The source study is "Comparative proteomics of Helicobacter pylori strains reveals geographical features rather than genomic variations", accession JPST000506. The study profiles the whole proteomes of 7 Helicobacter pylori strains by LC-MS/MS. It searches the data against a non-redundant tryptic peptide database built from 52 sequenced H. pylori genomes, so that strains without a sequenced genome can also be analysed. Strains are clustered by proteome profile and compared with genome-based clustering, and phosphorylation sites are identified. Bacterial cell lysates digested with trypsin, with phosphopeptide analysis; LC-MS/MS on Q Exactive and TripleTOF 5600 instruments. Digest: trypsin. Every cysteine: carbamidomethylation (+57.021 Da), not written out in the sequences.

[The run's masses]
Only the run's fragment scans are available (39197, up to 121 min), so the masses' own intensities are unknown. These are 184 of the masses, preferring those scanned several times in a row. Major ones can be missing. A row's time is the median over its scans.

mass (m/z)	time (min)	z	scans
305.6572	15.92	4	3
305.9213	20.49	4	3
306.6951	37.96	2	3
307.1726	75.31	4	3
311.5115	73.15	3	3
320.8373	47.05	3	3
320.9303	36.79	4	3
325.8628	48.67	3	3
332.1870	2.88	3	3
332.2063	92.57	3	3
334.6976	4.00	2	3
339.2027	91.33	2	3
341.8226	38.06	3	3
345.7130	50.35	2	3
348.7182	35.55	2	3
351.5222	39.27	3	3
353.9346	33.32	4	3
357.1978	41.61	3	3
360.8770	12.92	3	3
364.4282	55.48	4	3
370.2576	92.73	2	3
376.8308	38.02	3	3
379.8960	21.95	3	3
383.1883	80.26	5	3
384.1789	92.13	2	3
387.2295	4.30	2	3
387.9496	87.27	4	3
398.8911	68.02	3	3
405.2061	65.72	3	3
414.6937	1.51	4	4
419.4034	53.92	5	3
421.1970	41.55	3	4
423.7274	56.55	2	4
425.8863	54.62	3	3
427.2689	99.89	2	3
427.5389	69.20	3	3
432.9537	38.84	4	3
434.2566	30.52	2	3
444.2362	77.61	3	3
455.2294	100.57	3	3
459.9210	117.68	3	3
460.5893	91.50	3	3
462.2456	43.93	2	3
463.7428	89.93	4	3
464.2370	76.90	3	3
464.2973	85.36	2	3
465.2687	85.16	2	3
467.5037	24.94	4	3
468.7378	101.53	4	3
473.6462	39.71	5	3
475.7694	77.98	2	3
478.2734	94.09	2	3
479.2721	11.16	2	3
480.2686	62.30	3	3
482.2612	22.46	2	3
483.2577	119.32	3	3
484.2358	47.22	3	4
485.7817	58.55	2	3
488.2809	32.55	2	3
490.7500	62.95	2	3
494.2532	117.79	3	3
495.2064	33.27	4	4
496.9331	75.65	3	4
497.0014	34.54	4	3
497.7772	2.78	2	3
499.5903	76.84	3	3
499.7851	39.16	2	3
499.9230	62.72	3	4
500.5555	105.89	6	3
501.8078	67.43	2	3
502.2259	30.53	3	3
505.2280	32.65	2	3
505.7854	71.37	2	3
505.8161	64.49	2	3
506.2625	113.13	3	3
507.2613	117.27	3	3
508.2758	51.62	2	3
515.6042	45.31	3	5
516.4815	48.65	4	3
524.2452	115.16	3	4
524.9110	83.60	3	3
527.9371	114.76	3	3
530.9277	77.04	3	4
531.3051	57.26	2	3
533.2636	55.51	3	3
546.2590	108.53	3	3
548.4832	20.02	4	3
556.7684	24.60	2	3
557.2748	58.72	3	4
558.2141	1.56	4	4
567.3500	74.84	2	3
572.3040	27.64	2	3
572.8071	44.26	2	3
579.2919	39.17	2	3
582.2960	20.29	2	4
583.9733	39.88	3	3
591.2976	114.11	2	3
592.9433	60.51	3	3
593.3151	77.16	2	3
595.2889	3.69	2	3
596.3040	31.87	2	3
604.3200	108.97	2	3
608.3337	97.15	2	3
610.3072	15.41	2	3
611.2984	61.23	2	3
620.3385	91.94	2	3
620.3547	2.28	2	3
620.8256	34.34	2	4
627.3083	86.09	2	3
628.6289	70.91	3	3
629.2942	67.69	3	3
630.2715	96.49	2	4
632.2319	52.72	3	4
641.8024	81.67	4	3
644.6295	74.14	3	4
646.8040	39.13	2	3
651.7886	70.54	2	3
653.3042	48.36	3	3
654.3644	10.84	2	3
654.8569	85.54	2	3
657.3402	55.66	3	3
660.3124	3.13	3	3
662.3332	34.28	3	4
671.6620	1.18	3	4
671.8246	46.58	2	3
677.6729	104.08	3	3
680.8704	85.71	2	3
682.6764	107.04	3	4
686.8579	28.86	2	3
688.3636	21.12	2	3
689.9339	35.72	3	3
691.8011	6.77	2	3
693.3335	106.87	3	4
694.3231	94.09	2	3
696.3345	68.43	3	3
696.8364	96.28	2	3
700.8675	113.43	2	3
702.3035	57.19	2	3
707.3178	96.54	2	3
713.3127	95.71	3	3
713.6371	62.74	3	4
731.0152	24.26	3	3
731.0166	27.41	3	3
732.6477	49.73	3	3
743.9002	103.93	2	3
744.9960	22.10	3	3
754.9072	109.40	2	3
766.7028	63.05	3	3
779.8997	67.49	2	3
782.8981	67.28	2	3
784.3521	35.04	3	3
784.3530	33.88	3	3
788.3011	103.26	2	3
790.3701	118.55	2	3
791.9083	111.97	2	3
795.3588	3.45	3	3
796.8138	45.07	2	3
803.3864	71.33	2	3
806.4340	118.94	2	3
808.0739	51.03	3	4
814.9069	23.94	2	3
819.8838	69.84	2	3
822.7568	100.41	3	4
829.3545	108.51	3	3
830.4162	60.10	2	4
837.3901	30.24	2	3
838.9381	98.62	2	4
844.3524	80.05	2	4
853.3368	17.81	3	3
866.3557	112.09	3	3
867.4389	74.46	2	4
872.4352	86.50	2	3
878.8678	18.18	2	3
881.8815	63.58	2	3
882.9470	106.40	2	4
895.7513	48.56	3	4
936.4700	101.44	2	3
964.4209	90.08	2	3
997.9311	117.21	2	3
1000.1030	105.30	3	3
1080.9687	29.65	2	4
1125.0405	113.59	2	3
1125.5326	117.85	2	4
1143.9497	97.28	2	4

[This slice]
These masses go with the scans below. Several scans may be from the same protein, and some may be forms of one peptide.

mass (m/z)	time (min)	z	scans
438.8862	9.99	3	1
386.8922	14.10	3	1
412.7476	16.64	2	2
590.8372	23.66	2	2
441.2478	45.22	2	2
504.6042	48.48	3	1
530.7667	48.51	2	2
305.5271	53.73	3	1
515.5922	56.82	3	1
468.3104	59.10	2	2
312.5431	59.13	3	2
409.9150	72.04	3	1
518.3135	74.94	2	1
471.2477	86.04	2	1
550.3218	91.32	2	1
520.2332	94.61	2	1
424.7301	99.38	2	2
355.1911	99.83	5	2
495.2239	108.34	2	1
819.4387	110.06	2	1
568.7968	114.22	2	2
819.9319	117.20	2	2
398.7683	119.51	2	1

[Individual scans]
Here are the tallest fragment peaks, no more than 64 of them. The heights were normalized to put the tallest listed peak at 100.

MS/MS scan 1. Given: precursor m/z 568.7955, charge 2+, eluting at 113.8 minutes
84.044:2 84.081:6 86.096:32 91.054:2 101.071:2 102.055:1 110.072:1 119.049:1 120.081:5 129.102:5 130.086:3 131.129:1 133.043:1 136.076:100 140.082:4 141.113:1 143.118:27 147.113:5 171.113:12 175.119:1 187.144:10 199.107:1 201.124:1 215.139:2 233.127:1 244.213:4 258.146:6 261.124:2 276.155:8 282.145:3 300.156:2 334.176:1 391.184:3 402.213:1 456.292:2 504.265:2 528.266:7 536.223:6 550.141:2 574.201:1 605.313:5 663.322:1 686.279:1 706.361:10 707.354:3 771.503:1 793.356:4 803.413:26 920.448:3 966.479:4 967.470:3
What each peak is: 147.113 y1 +K, 276.155 y2 +E, 391.184 y3 +D, 504.265 y4 +L, 605.313 y5 +T, 706.361 y6 +T, 803.413 y7 +P, 402.213 y7++, 966.479 y8 +Y, 171.113 b2 +GI, 334.176 b3 +Y, 129.102 y1-H2O, 130.086 y1-NH3, 258.146 y2-H2O, 143.118 a2, 187.144 int. TL-CO, 199.107 int. PT, 215.139 int. TL, 233.127 int. YP-CO, 261.124 int. YP, 282.145 int. PTT-H2O, 300.156 int. PTT, 528.266 int. PTTLD, 84.044 immonium E-H2O, 84.081 immonium K-NH3, 86.096 immonium L/I, 102.055 immonium E, 136.076 immonium Y
Peptide candidates:
1. GIYPTTLDEK (prob. 0.99)
From: Phosphomannomutase/phosphoglucomutase (HG562_06260, A0AAE7TRK4)

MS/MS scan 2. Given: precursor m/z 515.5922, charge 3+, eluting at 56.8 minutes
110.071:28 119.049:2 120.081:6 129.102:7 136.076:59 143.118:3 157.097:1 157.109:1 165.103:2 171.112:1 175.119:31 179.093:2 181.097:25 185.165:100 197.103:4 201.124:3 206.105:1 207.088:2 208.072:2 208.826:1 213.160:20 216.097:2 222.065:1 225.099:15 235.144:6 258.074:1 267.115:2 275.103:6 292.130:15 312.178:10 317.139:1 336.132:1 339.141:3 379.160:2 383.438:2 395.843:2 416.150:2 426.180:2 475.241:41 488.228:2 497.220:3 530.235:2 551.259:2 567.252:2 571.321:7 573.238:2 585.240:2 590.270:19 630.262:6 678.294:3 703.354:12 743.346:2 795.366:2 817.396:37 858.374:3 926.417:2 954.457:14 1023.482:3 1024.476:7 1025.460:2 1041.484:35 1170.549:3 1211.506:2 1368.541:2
What each peak is: 175.119 y1 +R, 312.178 y2 +H, 475.241 y3 +Y, 590.270 y4 +D, 703.354 y5 +I, 817.396 y6 +N, 954.457 y7 +H, 1041.484 y8 +S, 213.160 b2 +LV, 157.109 y1-H2O, 573.238 y4-NH3, 1023.482 y8-H2O, 185.165 a2, 197.103 int. SH-CO, 207.088 int. SH-H2O, 216.097 int. QS, 225.099 int. SH, 292.130 int. YQ, 339.141 int. SHN, 379.160 int. YQS, 110.071 immonium H, 136.076 immonium Y
Peptide candidates:
1. LVYQSHNIDYHR (prob. 0.99)
From: GlutamylGlutaminyl-tRNA synthetase (gltX2, Q9ZLJ1)

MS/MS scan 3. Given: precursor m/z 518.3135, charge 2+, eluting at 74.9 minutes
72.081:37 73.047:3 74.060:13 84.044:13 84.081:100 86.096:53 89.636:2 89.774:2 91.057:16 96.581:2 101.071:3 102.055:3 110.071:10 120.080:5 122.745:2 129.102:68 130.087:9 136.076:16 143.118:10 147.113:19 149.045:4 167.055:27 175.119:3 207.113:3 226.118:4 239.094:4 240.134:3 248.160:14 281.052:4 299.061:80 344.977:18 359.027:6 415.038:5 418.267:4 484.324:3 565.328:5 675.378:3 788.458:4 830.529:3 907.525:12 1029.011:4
What each peak is: 147.113 y1 +K, 248.160 y2 +T, 418.267 y4 +GI, 565.328 y5 +F, 907.525 y9, 675.378 b7, 788.458 b8 +I, 129.102 y1-H2O, 130.087 y1-NH3, 72.081 immonium V, 74.060 immonium T, 84.081 immonium K-NH3, 86.096 immonium L/I, 120.080 immonium F
Peptide candidates:
1. KGSVVFGITK (prob. 0.99)
From: YhdP central domain-containing protein (DD751_03510, A0A496H5P5)

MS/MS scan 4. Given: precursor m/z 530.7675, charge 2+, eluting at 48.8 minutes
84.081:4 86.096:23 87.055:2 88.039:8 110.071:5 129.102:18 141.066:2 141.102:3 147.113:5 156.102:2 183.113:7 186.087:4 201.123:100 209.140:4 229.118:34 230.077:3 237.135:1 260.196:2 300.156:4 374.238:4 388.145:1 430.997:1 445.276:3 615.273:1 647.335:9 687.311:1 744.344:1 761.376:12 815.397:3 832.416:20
What each peak is: 147.113 y1 +K, 260.196 y2 +L, 374.238 y3 +N, 445.276 y4 +A, 647.335 y6 +DS, 761.376 y7 +N, 832.416 y8 +A, 229.118 b2 +DL, 300.156 b3 +A, 129.102 y1-H2O, 744.344 y7-NH3, 88.039 a1, 201.123 a2, 186.087 int. AN, 230.077 int. ND, 388.145 int. ANDS, 84.081 immonium K-NH3, 86.096 immonium L/I, 87.055 immonium N
Peptide candidates:
1. DLANDSANLK (prob. 0.99)
From: Methyl-accepting chemotaxis protein (F7218_01865, A0A7K1NZI7)

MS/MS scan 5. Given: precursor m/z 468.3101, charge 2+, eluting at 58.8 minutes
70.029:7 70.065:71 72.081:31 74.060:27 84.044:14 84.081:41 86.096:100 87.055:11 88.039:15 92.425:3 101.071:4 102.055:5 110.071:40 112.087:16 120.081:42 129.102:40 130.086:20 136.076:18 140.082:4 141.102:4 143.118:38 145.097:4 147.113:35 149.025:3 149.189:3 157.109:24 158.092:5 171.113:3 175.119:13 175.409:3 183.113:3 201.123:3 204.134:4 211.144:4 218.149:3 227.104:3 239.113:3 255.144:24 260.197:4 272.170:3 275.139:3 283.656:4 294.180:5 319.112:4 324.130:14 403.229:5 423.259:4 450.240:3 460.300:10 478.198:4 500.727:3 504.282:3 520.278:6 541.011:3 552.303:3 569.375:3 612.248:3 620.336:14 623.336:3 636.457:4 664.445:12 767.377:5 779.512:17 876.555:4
What each peak is: 175.119 y1 +R, 272.170 y2 +P, 569.375 y5 +LIA, 779.512 y7 +PL, 664.445 b6, 157.109 y1-H2O, 158.092 y1-NH3, 255.144 y2-NH3, 636.457 a6, 70.065 immonium P, 86.096 immonium L/I, 112.087 immonium R-NH3
Peptide candidates:
1. RPLLIAPR (prob. 0.95)
From: Flavin prenyltransferase UbiX (ubiX, O26011)

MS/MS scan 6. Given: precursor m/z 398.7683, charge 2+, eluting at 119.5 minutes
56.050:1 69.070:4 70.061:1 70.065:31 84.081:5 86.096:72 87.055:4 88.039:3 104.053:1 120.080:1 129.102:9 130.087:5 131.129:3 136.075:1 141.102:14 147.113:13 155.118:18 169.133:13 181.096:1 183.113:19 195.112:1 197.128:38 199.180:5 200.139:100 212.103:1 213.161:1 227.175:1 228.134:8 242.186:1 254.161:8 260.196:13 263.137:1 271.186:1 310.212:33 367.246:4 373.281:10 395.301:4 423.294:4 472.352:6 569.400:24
What each peak is: 147.113 y1 +K, 260.196 y2 +I, 373.281 y3 +I, 472.352 y4 +V, 569.400 y5 +P, 228.134 b2 +NI, 129.102 y1-H2O, 130.087 y1-NH3, 242.186 y2-H2O, 87.055 a1, 200.139 a2, 169.133 int. PV-CO, 197.128 int. PV, 199.180 int. II-CO, 213.161 int. VI, 227.175 int. II, 310.212 int. IPV, 423.294 int. IPVI, 70.065 immonium P, 84.081 immonium K-NH3, 86.096 immonium L/I
Peptide candidates:
1. NIPVIIK (prob. 0.85)
From: a variant or close relative of Translation initiation factor IF-2 (infB, P55972)

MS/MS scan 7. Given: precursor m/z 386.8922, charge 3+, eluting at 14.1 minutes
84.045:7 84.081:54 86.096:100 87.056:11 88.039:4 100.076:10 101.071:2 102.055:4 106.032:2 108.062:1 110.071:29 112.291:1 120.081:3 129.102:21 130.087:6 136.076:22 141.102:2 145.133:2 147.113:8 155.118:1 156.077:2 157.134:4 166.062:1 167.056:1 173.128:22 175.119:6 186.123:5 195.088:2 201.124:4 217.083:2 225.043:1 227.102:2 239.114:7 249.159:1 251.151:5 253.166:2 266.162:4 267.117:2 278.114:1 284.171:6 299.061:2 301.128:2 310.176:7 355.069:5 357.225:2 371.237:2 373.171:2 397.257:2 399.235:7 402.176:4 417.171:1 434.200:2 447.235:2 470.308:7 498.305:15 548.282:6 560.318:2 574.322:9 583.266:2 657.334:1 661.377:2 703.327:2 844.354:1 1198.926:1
What each peak is: 147.113 y1 +K, 310.176 y2 +Y, 447.235 y3 +H, 548.282 y4 +T, 399.235 b3 +LRE, 498.305 b4 +V, 129.102 y1-H2O, 130.087 y1-NH3, 253.166 b2-NH3, 371.237 a3, 470.308 a4, 239.114 int. TH, 301.128 int. HY, 402.176 int. THY, 84.045 immonium E-H2O, 84.081 immonium K-NH3, 86.096 immonium L/I, 102.055 immonium E, 110.071 immonium H, 136.076 immonium Y
Peptide candidates:
1. LREVITHYK (prob. 0.99)
From: Serine--tRNA ligase (serS, A0ABD7CET9)

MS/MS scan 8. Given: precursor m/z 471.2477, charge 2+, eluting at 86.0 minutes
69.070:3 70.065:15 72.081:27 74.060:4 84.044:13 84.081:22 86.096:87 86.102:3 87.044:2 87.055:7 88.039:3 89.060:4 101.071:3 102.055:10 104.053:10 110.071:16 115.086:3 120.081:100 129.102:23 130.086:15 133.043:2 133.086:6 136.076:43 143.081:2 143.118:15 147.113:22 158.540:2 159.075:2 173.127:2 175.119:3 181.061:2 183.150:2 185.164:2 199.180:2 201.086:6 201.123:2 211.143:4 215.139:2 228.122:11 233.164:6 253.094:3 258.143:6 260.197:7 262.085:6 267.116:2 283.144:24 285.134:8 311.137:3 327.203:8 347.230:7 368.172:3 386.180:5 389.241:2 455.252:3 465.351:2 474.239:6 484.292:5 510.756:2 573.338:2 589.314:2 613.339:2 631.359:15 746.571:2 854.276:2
What each peak is: 147.113 y1 +K, 347.230 y3 +TV, 484.292 y4 +H, 631.359 y5 +F, 311.137 b2 +FY, 129.102 y1-H2O, 130.086 y1-NH3, 613.339 y5-H2O, 283.144 a2, 173.127 int. TV-CO, 201.123 int. TV, 285.134 int. FH, 368.172 int. FHT-H2O, 386.180 int. FHT, 72.081 immonium V, 74.060 immonium T, 84.081 immonium K-NH3, 110.071 immonium H, 120.081 immonium F, 136.076 immonium Y
Peptide candidates:
1. FYFHTVK (prob. 0.80)
From: Type IV secretion system protein CagE (cagE, Q48252), if the peptide is right

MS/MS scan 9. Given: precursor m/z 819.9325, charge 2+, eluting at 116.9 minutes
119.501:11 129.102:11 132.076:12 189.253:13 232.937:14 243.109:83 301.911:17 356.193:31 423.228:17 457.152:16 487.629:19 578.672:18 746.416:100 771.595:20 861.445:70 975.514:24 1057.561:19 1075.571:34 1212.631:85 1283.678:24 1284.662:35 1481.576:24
What each peak is: 746.416 y8, 861.445 y9 +N(deam), 1075.571 y11 +TL, 1212.631 y12 +H, 1283.678 y13 +A, 243.109 b2 +NQ, 356.193 b3 +L, 1057.561 y11-H2O
Peptide candidates:
1. NQLAHTLN(deam)GSSLAVGR (prob. 0.90)
From: Serine--tRNA ligase (serS, A0ABD7CET9)

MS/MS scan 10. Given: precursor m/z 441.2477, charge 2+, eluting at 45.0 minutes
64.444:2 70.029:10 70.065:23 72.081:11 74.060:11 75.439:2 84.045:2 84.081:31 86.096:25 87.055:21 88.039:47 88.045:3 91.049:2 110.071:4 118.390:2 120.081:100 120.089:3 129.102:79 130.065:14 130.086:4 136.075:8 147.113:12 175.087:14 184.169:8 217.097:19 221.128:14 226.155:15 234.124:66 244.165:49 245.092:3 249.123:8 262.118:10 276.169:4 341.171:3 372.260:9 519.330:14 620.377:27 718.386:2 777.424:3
What each peak is: 147.113 y1 +K, 244.165 y2 +P, 372.260 y3 +K, 519.330 y4 +F, 620.377 y5 +T, 262.118 b2 +NF, 129.102 y1-H2O, 130.086 y1-NH3, 226.155 y2-H2O, 245.092 b2-NH3, 87.055 a1, 234.124 a2, 221.128 int. FT-CO, 249.123 int. FT, 276.169 int. FK, 70.065 immonium P, 74.060 immonium T, 84.081 immonium K-NH3, 120.081 immonium F
Peptide candidates:
1. NFTFKPK (prob. 0.99)
From: Serine--tRNA ligase (serS, A0ABD7CET9)

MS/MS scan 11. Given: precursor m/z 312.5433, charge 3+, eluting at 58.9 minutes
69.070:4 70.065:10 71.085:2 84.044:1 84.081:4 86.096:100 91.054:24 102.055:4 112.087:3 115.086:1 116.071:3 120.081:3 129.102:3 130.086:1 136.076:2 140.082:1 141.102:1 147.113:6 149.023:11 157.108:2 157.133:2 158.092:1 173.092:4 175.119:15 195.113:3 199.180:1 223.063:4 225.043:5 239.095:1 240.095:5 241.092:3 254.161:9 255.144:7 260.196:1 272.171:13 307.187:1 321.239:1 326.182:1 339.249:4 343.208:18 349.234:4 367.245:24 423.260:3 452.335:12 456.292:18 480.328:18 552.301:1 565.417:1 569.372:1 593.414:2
Same neutral mass as scan 5, at another charge and at about the same time. The peaks in common include scan 5's y1, y2 and y5.
What each peak is: 175.119 y1 +R, 272.171 y2 +P, 343.208 y3 +A, 456.292 y4 +I, 569.372 y5 +L, 254.161 b2 +RP, 367.245 b3 +L, 480.328 b4 +L, 593.414 b5 +I, 157.108 y1-H2O, 158.092 y1-NH3, 255.144 y2-NH3, 326.182 y3-NH3, 349.234 b3-H2O, 339.249 a3, 452.335 a4, 565.417 a5, 70.065 immonium P, 86.096 immonium L/I, 112.087 immonium R-NH3
Peptide candidates:
1. RPLLIAPR (prob. 0.99)
From: Flavin prenyltransferase UbiX (ubiX, O26011)

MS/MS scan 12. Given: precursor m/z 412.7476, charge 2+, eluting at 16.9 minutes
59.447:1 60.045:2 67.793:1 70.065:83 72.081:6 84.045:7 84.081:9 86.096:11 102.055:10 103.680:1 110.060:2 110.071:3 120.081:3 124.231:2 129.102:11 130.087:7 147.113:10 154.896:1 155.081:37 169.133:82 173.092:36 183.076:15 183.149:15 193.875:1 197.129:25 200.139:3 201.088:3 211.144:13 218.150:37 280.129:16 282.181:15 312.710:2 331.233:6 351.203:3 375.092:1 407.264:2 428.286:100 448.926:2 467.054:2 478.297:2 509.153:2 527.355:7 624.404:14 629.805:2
What each peak is: 147.113 y1 +K, 218.150 y2 +A, 331.233 y3 +I, 428.286 y4 +P, 527.355 y5 +V, 624.404 y6 +P, 312.710 y6++, 201.088 b2 +EA, 129.102 y1-H2O, 130.087 y1-NH3, 200.139 y2-H2O, 183.076 b2-H2O, 280.129 b3-H2O, 102.055 a1, 173.092 a2, 169.133 int. PV-CO, 183.149 int. PI-CO, 197.129 int. PV, 211.144 int. PI, 282.181 int. PIA, 407.264 int. PVPI, 70.065 immonium P, 72.081 immonium V, 84.045 immonium E-H2O, 84.081 immonium K-NH3, 86.096 immonium L/I
Peptide candidates:
1. EAPVPIAK (prob. 0.99)
From: a variant or close relative of Translation initiation factor IF-2 (infB, P55972)

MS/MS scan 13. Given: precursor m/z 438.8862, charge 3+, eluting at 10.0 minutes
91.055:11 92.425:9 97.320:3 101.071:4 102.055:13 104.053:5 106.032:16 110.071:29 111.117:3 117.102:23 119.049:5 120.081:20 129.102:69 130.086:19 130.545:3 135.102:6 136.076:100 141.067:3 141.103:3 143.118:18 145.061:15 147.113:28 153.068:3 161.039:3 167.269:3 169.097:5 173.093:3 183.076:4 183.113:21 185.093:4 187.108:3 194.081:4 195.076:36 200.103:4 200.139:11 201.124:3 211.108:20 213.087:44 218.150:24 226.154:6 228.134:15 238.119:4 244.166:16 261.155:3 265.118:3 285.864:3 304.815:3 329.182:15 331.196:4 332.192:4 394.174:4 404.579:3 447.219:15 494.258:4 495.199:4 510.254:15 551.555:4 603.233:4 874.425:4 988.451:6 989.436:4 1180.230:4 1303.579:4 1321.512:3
What each peak is: 147.113 y1 +K, 244.166 y2 +P, 331.196 y3 +S, 494.258 y4 +Y, 988.451 y9, 228.134 b2 +VQ, 129.102 y1-H2O, 130.086 y1-NH3, 226.154 y2-H2O, 211.108 b2-NH3, 200.139 a2, 101.071 immonium Q, 110.071 immonium H, 136.076 immonium Y
Peptide candidates:
1. VQVDGNAHYSPK (prob. 0.99)
From: YhdP central domain-containing protein (DD751_03510, A0A496H5P5)

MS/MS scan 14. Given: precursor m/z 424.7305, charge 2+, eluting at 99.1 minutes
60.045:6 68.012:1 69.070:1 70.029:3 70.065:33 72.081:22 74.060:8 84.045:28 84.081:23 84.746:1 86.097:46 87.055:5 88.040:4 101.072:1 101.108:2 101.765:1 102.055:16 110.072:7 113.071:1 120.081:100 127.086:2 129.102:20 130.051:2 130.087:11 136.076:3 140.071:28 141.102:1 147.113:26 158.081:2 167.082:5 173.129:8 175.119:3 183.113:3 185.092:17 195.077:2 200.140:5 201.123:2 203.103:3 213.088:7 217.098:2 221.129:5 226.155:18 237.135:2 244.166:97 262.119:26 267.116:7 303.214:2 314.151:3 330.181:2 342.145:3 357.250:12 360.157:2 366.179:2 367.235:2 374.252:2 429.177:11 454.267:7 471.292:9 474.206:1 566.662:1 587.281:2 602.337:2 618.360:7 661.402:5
What each peak is: 147.113 y1 +K, 244.166 y2 +P, 357.250 y3 +I, 471.292 y4 +N, 618.360 y5 +F, 129.102 y1-H2O, 130.087 y1-NH3, 226.155 y2-H2O, 454.267 y4-NH3, 213.088 b2-H2O, 360.157 b3-H2O, 587.281 b5-H2O, 102.055 a1, 203.103 a2, 262.119 int. FN, 70.065 immonium P, 74.060 immonium T, 84.045 immonium E-H2O, 84.081 immonium K-NH3, 86.097 immonium L/I, 87.055 immonium N, 101.108 immonium K, 120.081 immonium F
Peptide candidates:
1. ETFNIPK (prob. 0.99)
From: Translation initiation factor IF-2 (infB, P55972)

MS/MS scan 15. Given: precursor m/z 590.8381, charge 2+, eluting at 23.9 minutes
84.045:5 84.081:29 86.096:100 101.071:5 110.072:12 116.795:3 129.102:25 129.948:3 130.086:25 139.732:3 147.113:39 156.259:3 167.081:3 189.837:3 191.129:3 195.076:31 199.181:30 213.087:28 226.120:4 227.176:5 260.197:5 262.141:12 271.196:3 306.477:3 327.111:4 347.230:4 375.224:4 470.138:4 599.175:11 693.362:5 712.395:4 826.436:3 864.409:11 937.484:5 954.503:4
What each peak is: 147.113 y1 +K, 262.141 y2 +D, 375.224 y3 +I, 712.395 y6 +HSI, 826.436 y7 +N, 954.503 y8 +Q, 227.176 b2 +II, 693.362 b6, 129.102 y1-H2O, 130.086 y1-NH3, 937.484 y8-NH3, 199.181 a2, 84.045 immonium Q-NH3, 84.081 immonium K-NH3, 86.096 immonium L/I, 101.071 immonium Q, 110.072 immonium H
Peptide candidates:
1. IIQNHSIIDK (prob. 0.99)
From: Type IV secretion system protein CagE (cagE, Q48252)

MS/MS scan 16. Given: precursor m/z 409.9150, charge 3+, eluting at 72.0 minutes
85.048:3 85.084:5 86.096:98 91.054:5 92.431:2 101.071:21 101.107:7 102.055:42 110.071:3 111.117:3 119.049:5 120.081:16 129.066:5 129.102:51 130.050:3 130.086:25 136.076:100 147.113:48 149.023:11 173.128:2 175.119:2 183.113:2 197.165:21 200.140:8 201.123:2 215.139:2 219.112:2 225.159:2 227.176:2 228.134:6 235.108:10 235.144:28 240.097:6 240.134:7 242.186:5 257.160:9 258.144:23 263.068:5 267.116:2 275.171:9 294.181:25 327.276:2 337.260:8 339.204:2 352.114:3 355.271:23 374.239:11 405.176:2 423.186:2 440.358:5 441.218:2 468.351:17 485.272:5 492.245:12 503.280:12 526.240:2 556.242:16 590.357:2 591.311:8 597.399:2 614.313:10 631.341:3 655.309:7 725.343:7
What each peak is: 147.113 y1 +K, 275.171 y2 +Q, 374.239 y3 +V, 503.280 y4 +E, 631.341 y5 +Q, 242.186 b2 +KL, 355.271 b3 +I, 468.351 b4 +I, 597.399 b5 +E, 129.102 y1-H2O, 130.086 y1-NH3, 257.160 y2-H2O, 258.144 y2-NH3, 485.272 y4-H2O, 614.313 y5-NH3, 225.159 b2-NH3, 337.260 b3-H2O, 101.107 a1, 327.276 a3, 440.358 a4, 86.096 immonium L/I, 101.071 immonium Q, 102.055 immonium E
Peptide candidates:
1. KLIIEQEVQK (prob. 0.99)
From: a variant or close relative of Type IV secretion system protein CagE (cagE, Q48252)

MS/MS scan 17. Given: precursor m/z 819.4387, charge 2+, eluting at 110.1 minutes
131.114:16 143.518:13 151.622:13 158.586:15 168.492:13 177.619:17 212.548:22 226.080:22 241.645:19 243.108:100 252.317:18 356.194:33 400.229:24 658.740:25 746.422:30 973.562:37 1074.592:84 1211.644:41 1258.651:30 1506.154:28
Compared with scan 9, the neutral mass is about 0.99 Da lighter. Recurring here: scan 9's b2, b3 and y8. Shifted by that mass: scan 9's y11 to 1074.592, y12 to 1211.644.
What each peak is: 746.422 y8, 973.562 y10 +LN, 1074.592 y11 +T, 1211.644 y12 +H, 243.108 b2 +NQ, 356.194 b3 +L, 226.080 b2-NH3
Peptide candidates:
1. NQLAHTLNGSSLAVGR (prob. 0.90)
From: Serine--tRNA ligase (serS, A0ABD7CET9)

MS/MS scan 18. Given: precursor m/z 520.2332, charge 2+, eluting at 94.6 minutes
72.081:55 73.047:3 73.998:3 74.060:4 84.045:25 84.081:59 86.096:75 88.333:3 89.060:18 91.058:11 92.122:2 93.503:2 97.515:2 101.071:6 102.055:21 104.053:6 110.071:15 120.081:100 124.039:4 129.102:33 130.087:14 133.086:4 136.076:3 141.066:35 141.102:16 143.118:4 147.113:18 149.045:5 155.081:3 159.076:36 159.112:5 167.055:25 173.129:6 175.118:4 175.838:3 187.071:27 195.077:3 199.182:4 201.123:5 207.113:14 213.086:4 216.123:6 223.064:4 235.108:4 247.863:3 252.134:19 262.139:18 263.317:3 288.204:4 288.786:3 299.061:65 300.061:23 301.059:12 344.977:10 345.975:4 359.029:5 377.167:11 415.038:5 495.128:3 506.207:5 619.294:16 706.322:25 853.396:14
What each peak is: 147.113 y1 +K, 262.139 y2 +D, 377.167 y3 +D, 506.207 y4 +E, 619.294 y5 +L, 706.322 y6 +S, 853.396 y7 +F, 187.071 b2 +GE, 129.102 y1-H2O, 130.087 y1-NH3, 159.076 a2, 84.045 immonium E-H2O, 84.081 immonium K-NH3, 86.096 immonium L/I, 102.055 immonium E, 120.081 immonium F
Peptide candidates:
1. GEFSLEDDK (prob. 0.99)
From: YhdP central domain-containing protein (DD751_03510, A0A496H5P5)

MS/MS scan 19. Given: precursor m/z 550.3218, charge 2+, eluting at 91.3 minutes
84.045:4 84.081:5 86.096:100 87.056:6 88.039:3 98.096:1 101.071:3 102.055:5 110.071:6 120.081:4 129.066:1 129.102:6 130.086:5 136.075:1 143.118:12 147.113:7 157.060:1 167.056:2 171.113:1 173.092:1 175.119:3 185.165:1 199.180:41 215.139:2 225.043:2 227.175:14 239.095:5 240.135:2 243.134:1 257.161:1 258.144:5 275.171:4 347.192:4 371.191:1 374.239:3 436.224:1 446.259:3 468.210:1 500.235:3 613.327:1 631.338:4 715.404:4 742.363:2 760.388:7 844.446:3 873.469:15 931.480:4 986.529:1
Against scan 16, this peptide measures about 128.09 Da lighter. Recurring here: that scan's y1, y2, y3 and y5. Moved by the same mass: scan 16's b3 to 227.175 (b2 here).
What each peak is: 147.113 y1 +K, 275.171 y2 +Q, 374.239 y3 +V, 631.338 y5 +QE, 760.388 y6 +E, 873.469 y7 +I, 227.175 b2 +LI, 129.102 y1-H2O, 130.086 y1-NH3, 257.161 y2-H2O, 258.144 y2-NH3, 613.327 y5-H2O, 199.180 a2, 215.139 int. IE-CO, 243.134 int. IE, 371.191 int. IEQ, 500.235 int. IEQE, 84.045 immonium E-H2O, 84.081 immonium K-NH3, 86.096 immonium L/I, 101.071 immonium Q, 102.055 immonium E
Peptide candidates:
1. LIIEQEVQK (prob. 0.99)
From: a variant or close relative of Type IV secretion system protein CagE (cagE, Q48252)

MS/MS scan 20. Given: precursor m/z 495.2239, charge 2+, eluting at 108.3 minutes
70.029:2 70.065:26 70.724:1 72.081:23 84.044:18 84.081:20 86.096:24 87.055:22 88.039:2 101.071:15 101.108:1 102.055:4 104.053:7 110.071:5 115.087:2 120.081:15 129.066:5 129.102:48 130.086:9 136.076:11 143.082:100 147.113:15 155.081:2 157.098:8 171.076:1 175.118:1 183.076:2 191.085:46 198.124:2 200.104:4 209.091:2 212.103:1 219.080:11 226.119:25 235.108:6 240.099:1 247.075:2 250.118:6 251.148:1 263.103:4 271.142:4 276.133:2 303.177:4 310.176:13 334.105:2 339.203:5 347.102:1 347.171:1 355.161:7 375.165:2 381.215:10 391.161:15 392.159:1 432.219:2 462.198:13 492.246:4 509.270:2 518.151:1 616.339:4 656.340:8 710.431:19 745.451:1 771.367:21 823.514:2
What each peak is: 147.113 y1 +K, 310.176 y2 +Y, 381.215 y3 +A, 509.270 y4 +Q, 656.340 y5 +F, 771.367 y6 +D, 219.080 b2 +SM, 334.105 b3 +D, 129.102 y1-H2O, 130.086 y1-NH3, 492.246 y4-NH3, 191.085 a2, 347.171 int. FQA, 391.161 int. DFQ, 462.198 int. DFQA, 84.044 immonium Q-NH3, 84.081 immonium K-NH3, 88.039 immonium D, 101.071 immonium Q, 101.108 immonium K, 104.053 immonium M, 120.081 immonium F, 136.076 immonium Y
Peptide candidates:
1. SMDFQAYK (prob. 0.99)
From: GlutamylGlutaminyl-tRNA synthetase (gltX2, Q9ZLJ1)

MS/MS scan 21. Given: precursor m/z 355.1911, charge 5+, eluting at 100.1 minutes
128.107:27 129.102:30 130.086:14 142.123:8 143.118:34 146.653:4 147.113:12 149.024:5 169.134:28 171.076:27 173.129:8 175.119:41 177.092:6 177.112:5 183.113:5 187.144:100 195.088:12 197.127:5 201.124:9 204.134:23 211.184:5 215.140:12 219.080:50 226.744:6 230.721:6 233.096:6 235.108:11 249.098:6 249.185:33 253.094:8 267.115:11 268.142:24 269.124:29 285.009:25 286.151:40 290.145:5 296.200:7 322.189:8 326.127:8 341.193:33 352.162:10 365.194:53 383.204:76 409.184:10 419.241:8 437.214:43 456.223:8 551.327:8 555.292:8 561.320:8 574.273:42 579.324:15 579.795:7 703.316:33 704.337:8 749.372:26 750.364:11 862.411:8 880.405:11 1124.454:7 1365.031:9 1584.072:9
What each peak is: 147.113 y1 +K, 204.134 y2 +G, 341.193 y3 +H, 456.223 y4 +D, 555.292 y5 +V, 749.372 y7 +GH, 880.405 y8 +M, 286.151 b2 +ER, 383.204 b3 +P, 579.324 b5 +PV, 129.102 y1-H2O, 130.086 y1-NH3, 862.411 y8-H2O, 268.142 b2-H2O, 269.124 b2-NH3, 365.194 b3-H2O, 561.320 b5-H2O, 551.327 a5, 326.127 int. MGH, 352.162 int. HVD, 409.184 int. GHVD
Peptide candidates:
1. ERPPVVTIMGHVDHGK (prob. 0.99)
From: Translation initiation factor IF-2 (infB, P55972)

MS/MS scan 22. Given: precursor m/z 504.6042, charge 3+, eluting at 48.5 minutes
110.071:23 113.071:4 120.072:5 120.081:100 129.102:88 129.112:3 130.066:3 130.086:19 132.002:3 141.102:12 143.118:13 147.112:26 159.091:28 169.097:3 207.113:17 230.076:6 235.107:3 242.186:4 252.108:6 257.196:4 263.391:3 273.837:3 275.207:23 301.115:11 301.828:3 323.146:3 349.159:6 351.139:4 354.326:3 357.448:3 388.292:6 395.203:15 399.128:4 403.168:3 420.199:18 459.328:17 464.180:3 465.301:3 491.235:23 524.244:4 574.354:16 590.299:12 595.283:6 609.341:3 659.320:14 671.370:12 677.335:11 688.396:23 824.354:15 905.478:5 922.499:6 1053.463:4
What each peak is: 147.112 y1 +K, 275.207 y2 +K, 388.292 y3 +I, 459.328 y4 +A, 574.354 y5 +D, 688.396 y6 +N, 922.499 y8 +SF, 169.097 b2 +AP, 420.199 b4 +NH, 491.235 b5 +A, 590.299 b6 +V, 677.335 b7 +S, 1053.463 b10 +FND, 129.102 y1-H2O, 130.086 y1-NH3, 257.196 y2-H2O, 671.370 y6-NH3, 905.478 y8-NH3, 403.168 b4-NH3, 659.320 b7-H2O, 141.102 a2, 207.113 int. SF-CO, 230.076 int. ND, 235.107 int. SF, 242.186 int. IK, 252.108 int. NH, 301.115 int. NDA, 323.146 int. NHA, 349.159 int. PNH, 395.203 int. HAVS, 464.180 int. SFND, 110.071 immonium H, 120.081 immonium F
Peptide candidates:
1. APNHAVSFNDAIKK (prob. 0.99)
From: GlutamylGlutaminyl-tRNA synthetase (gltX2, Q9ZLJ1)

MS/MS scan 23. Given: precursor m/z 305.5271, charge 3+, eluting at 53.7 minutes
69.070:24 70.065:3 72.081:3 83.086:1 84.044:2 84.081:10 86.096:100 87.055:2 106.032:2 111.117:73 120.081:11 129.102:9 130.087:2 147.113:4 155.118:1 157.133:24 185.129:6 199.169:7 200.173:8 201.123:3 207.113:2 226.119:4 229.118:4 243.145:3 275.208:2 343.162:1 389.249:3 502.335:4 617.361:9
What each peak is: 147.113 y1 +K, 275.208 y2 +K, 389.249 y3 +N, 502.335 y4 +L, 617.361 y5 +D, 185.129 b2 +IA, 129.102 y1-H2O, 130.087 y1-NH3, 157.133 a2, 201.123 int. LD-CO, 229.118 int. LD, 243.145 int. NK, 343.162 int. DLN, 84.081 immonium K-NH3, 86.096 immonium L/I, 87.055 immonium N
Peptide candidates:
1. IALDLNKK (prob. 0.99)
From: YhdP central domain-containing protein (DD751_03510, A0A496H5P5)

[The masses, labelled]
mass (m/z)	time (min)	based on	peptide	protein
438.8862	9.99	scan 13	VQVDGNAHYSPK	YhdP central domain-containing protein (A0A496H5P5)
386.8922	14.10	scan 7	LREVITHYK	serS
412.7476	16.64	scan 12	EAPVPIAK	a variant or close relative of infB
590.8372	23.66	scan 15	IIQNHSIIDK	cagE
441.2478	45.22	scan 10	NFTFKPK	serS
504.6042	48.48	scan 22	APNHAVSFNDAIKK	gltX2
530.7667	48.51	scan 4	DLANDSANLK	Methyl-accepting chemotaxis protein (A0A7K1NZI7)
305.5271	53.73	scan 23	IALDLNKK	YhdP central domain-containing protein (A0A496H5P5)
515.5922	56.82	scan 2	LVYQSHNIDYHR	gltX2
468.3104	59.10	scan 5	RPLLIAPR	ubiX
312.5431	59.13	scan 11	RPLLIAPR	ubiX
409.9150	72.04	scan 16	KLIIEQEVQK	a variant or close relative of cagE
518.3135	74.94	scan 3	KGSVVFGITK	YhdP central domain-containing protein (A0A496H5P5)
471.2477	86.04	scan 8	FYFHTVK (uncertain)	cagE, if the peptide is right
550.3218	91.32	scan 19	LIIEQEVQK	a variant or close relative of cagE
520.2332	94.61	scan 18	GEFSLEDDK	YhdP central domain-containing protein (A0A496H5P5)
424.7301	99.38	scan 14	ETFNIPK	infB
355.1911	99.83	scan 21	ERPPVVTIMGHVDHGK	infB
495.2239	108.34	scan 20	SMDFQAYK	gltX2
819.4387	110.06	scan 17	NQLAHTLNGSSLAVGR	serS
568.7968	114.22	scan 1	GIYPTTLDEK	Phosphomannomutase/phosphoglucomutase (A0AAE7TRK4)
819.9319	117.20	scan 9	NQLAHTLN(deam)GSSLAVGR	serS
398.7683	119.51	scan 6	NIPVIIK	a variant or close relative of infB

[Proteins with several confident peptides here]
- Scans 2, 20 and 22: 3 peptides of GlutamylGlutaminyl-tRNA synthetase (gltX2, Q9ZLJ1). These scans cover residues 68-79, 138-151 and 376-383 of its 439 residues.
- Scans 3, 13, 18 and 23: 4 peptides of YhdP central domain-containing protein (DD751_03510, A0A496H5P5). These scans cover residues 134-142, 158-169, 438-445 and 851-860 of its 979 residues.
- Scans 6, 12, 14 and 21: 4 peptides of Translation initiation factor IF-2 (infB, P55972) or of its close relatives.
- Scans 7, 9, 10 and 17: 3 peptides of Serine--tRNA ligase (serS, A0ABD7CET9). These scans cover residues 32-40, 133-139 and 374-389 of its 415 residues.
- Scans 15, 16 and 19: 3 peptides of Type IV secretion system protein CagE (cagE, Q48252) or of its close relatives. Scan 8 may belong here too.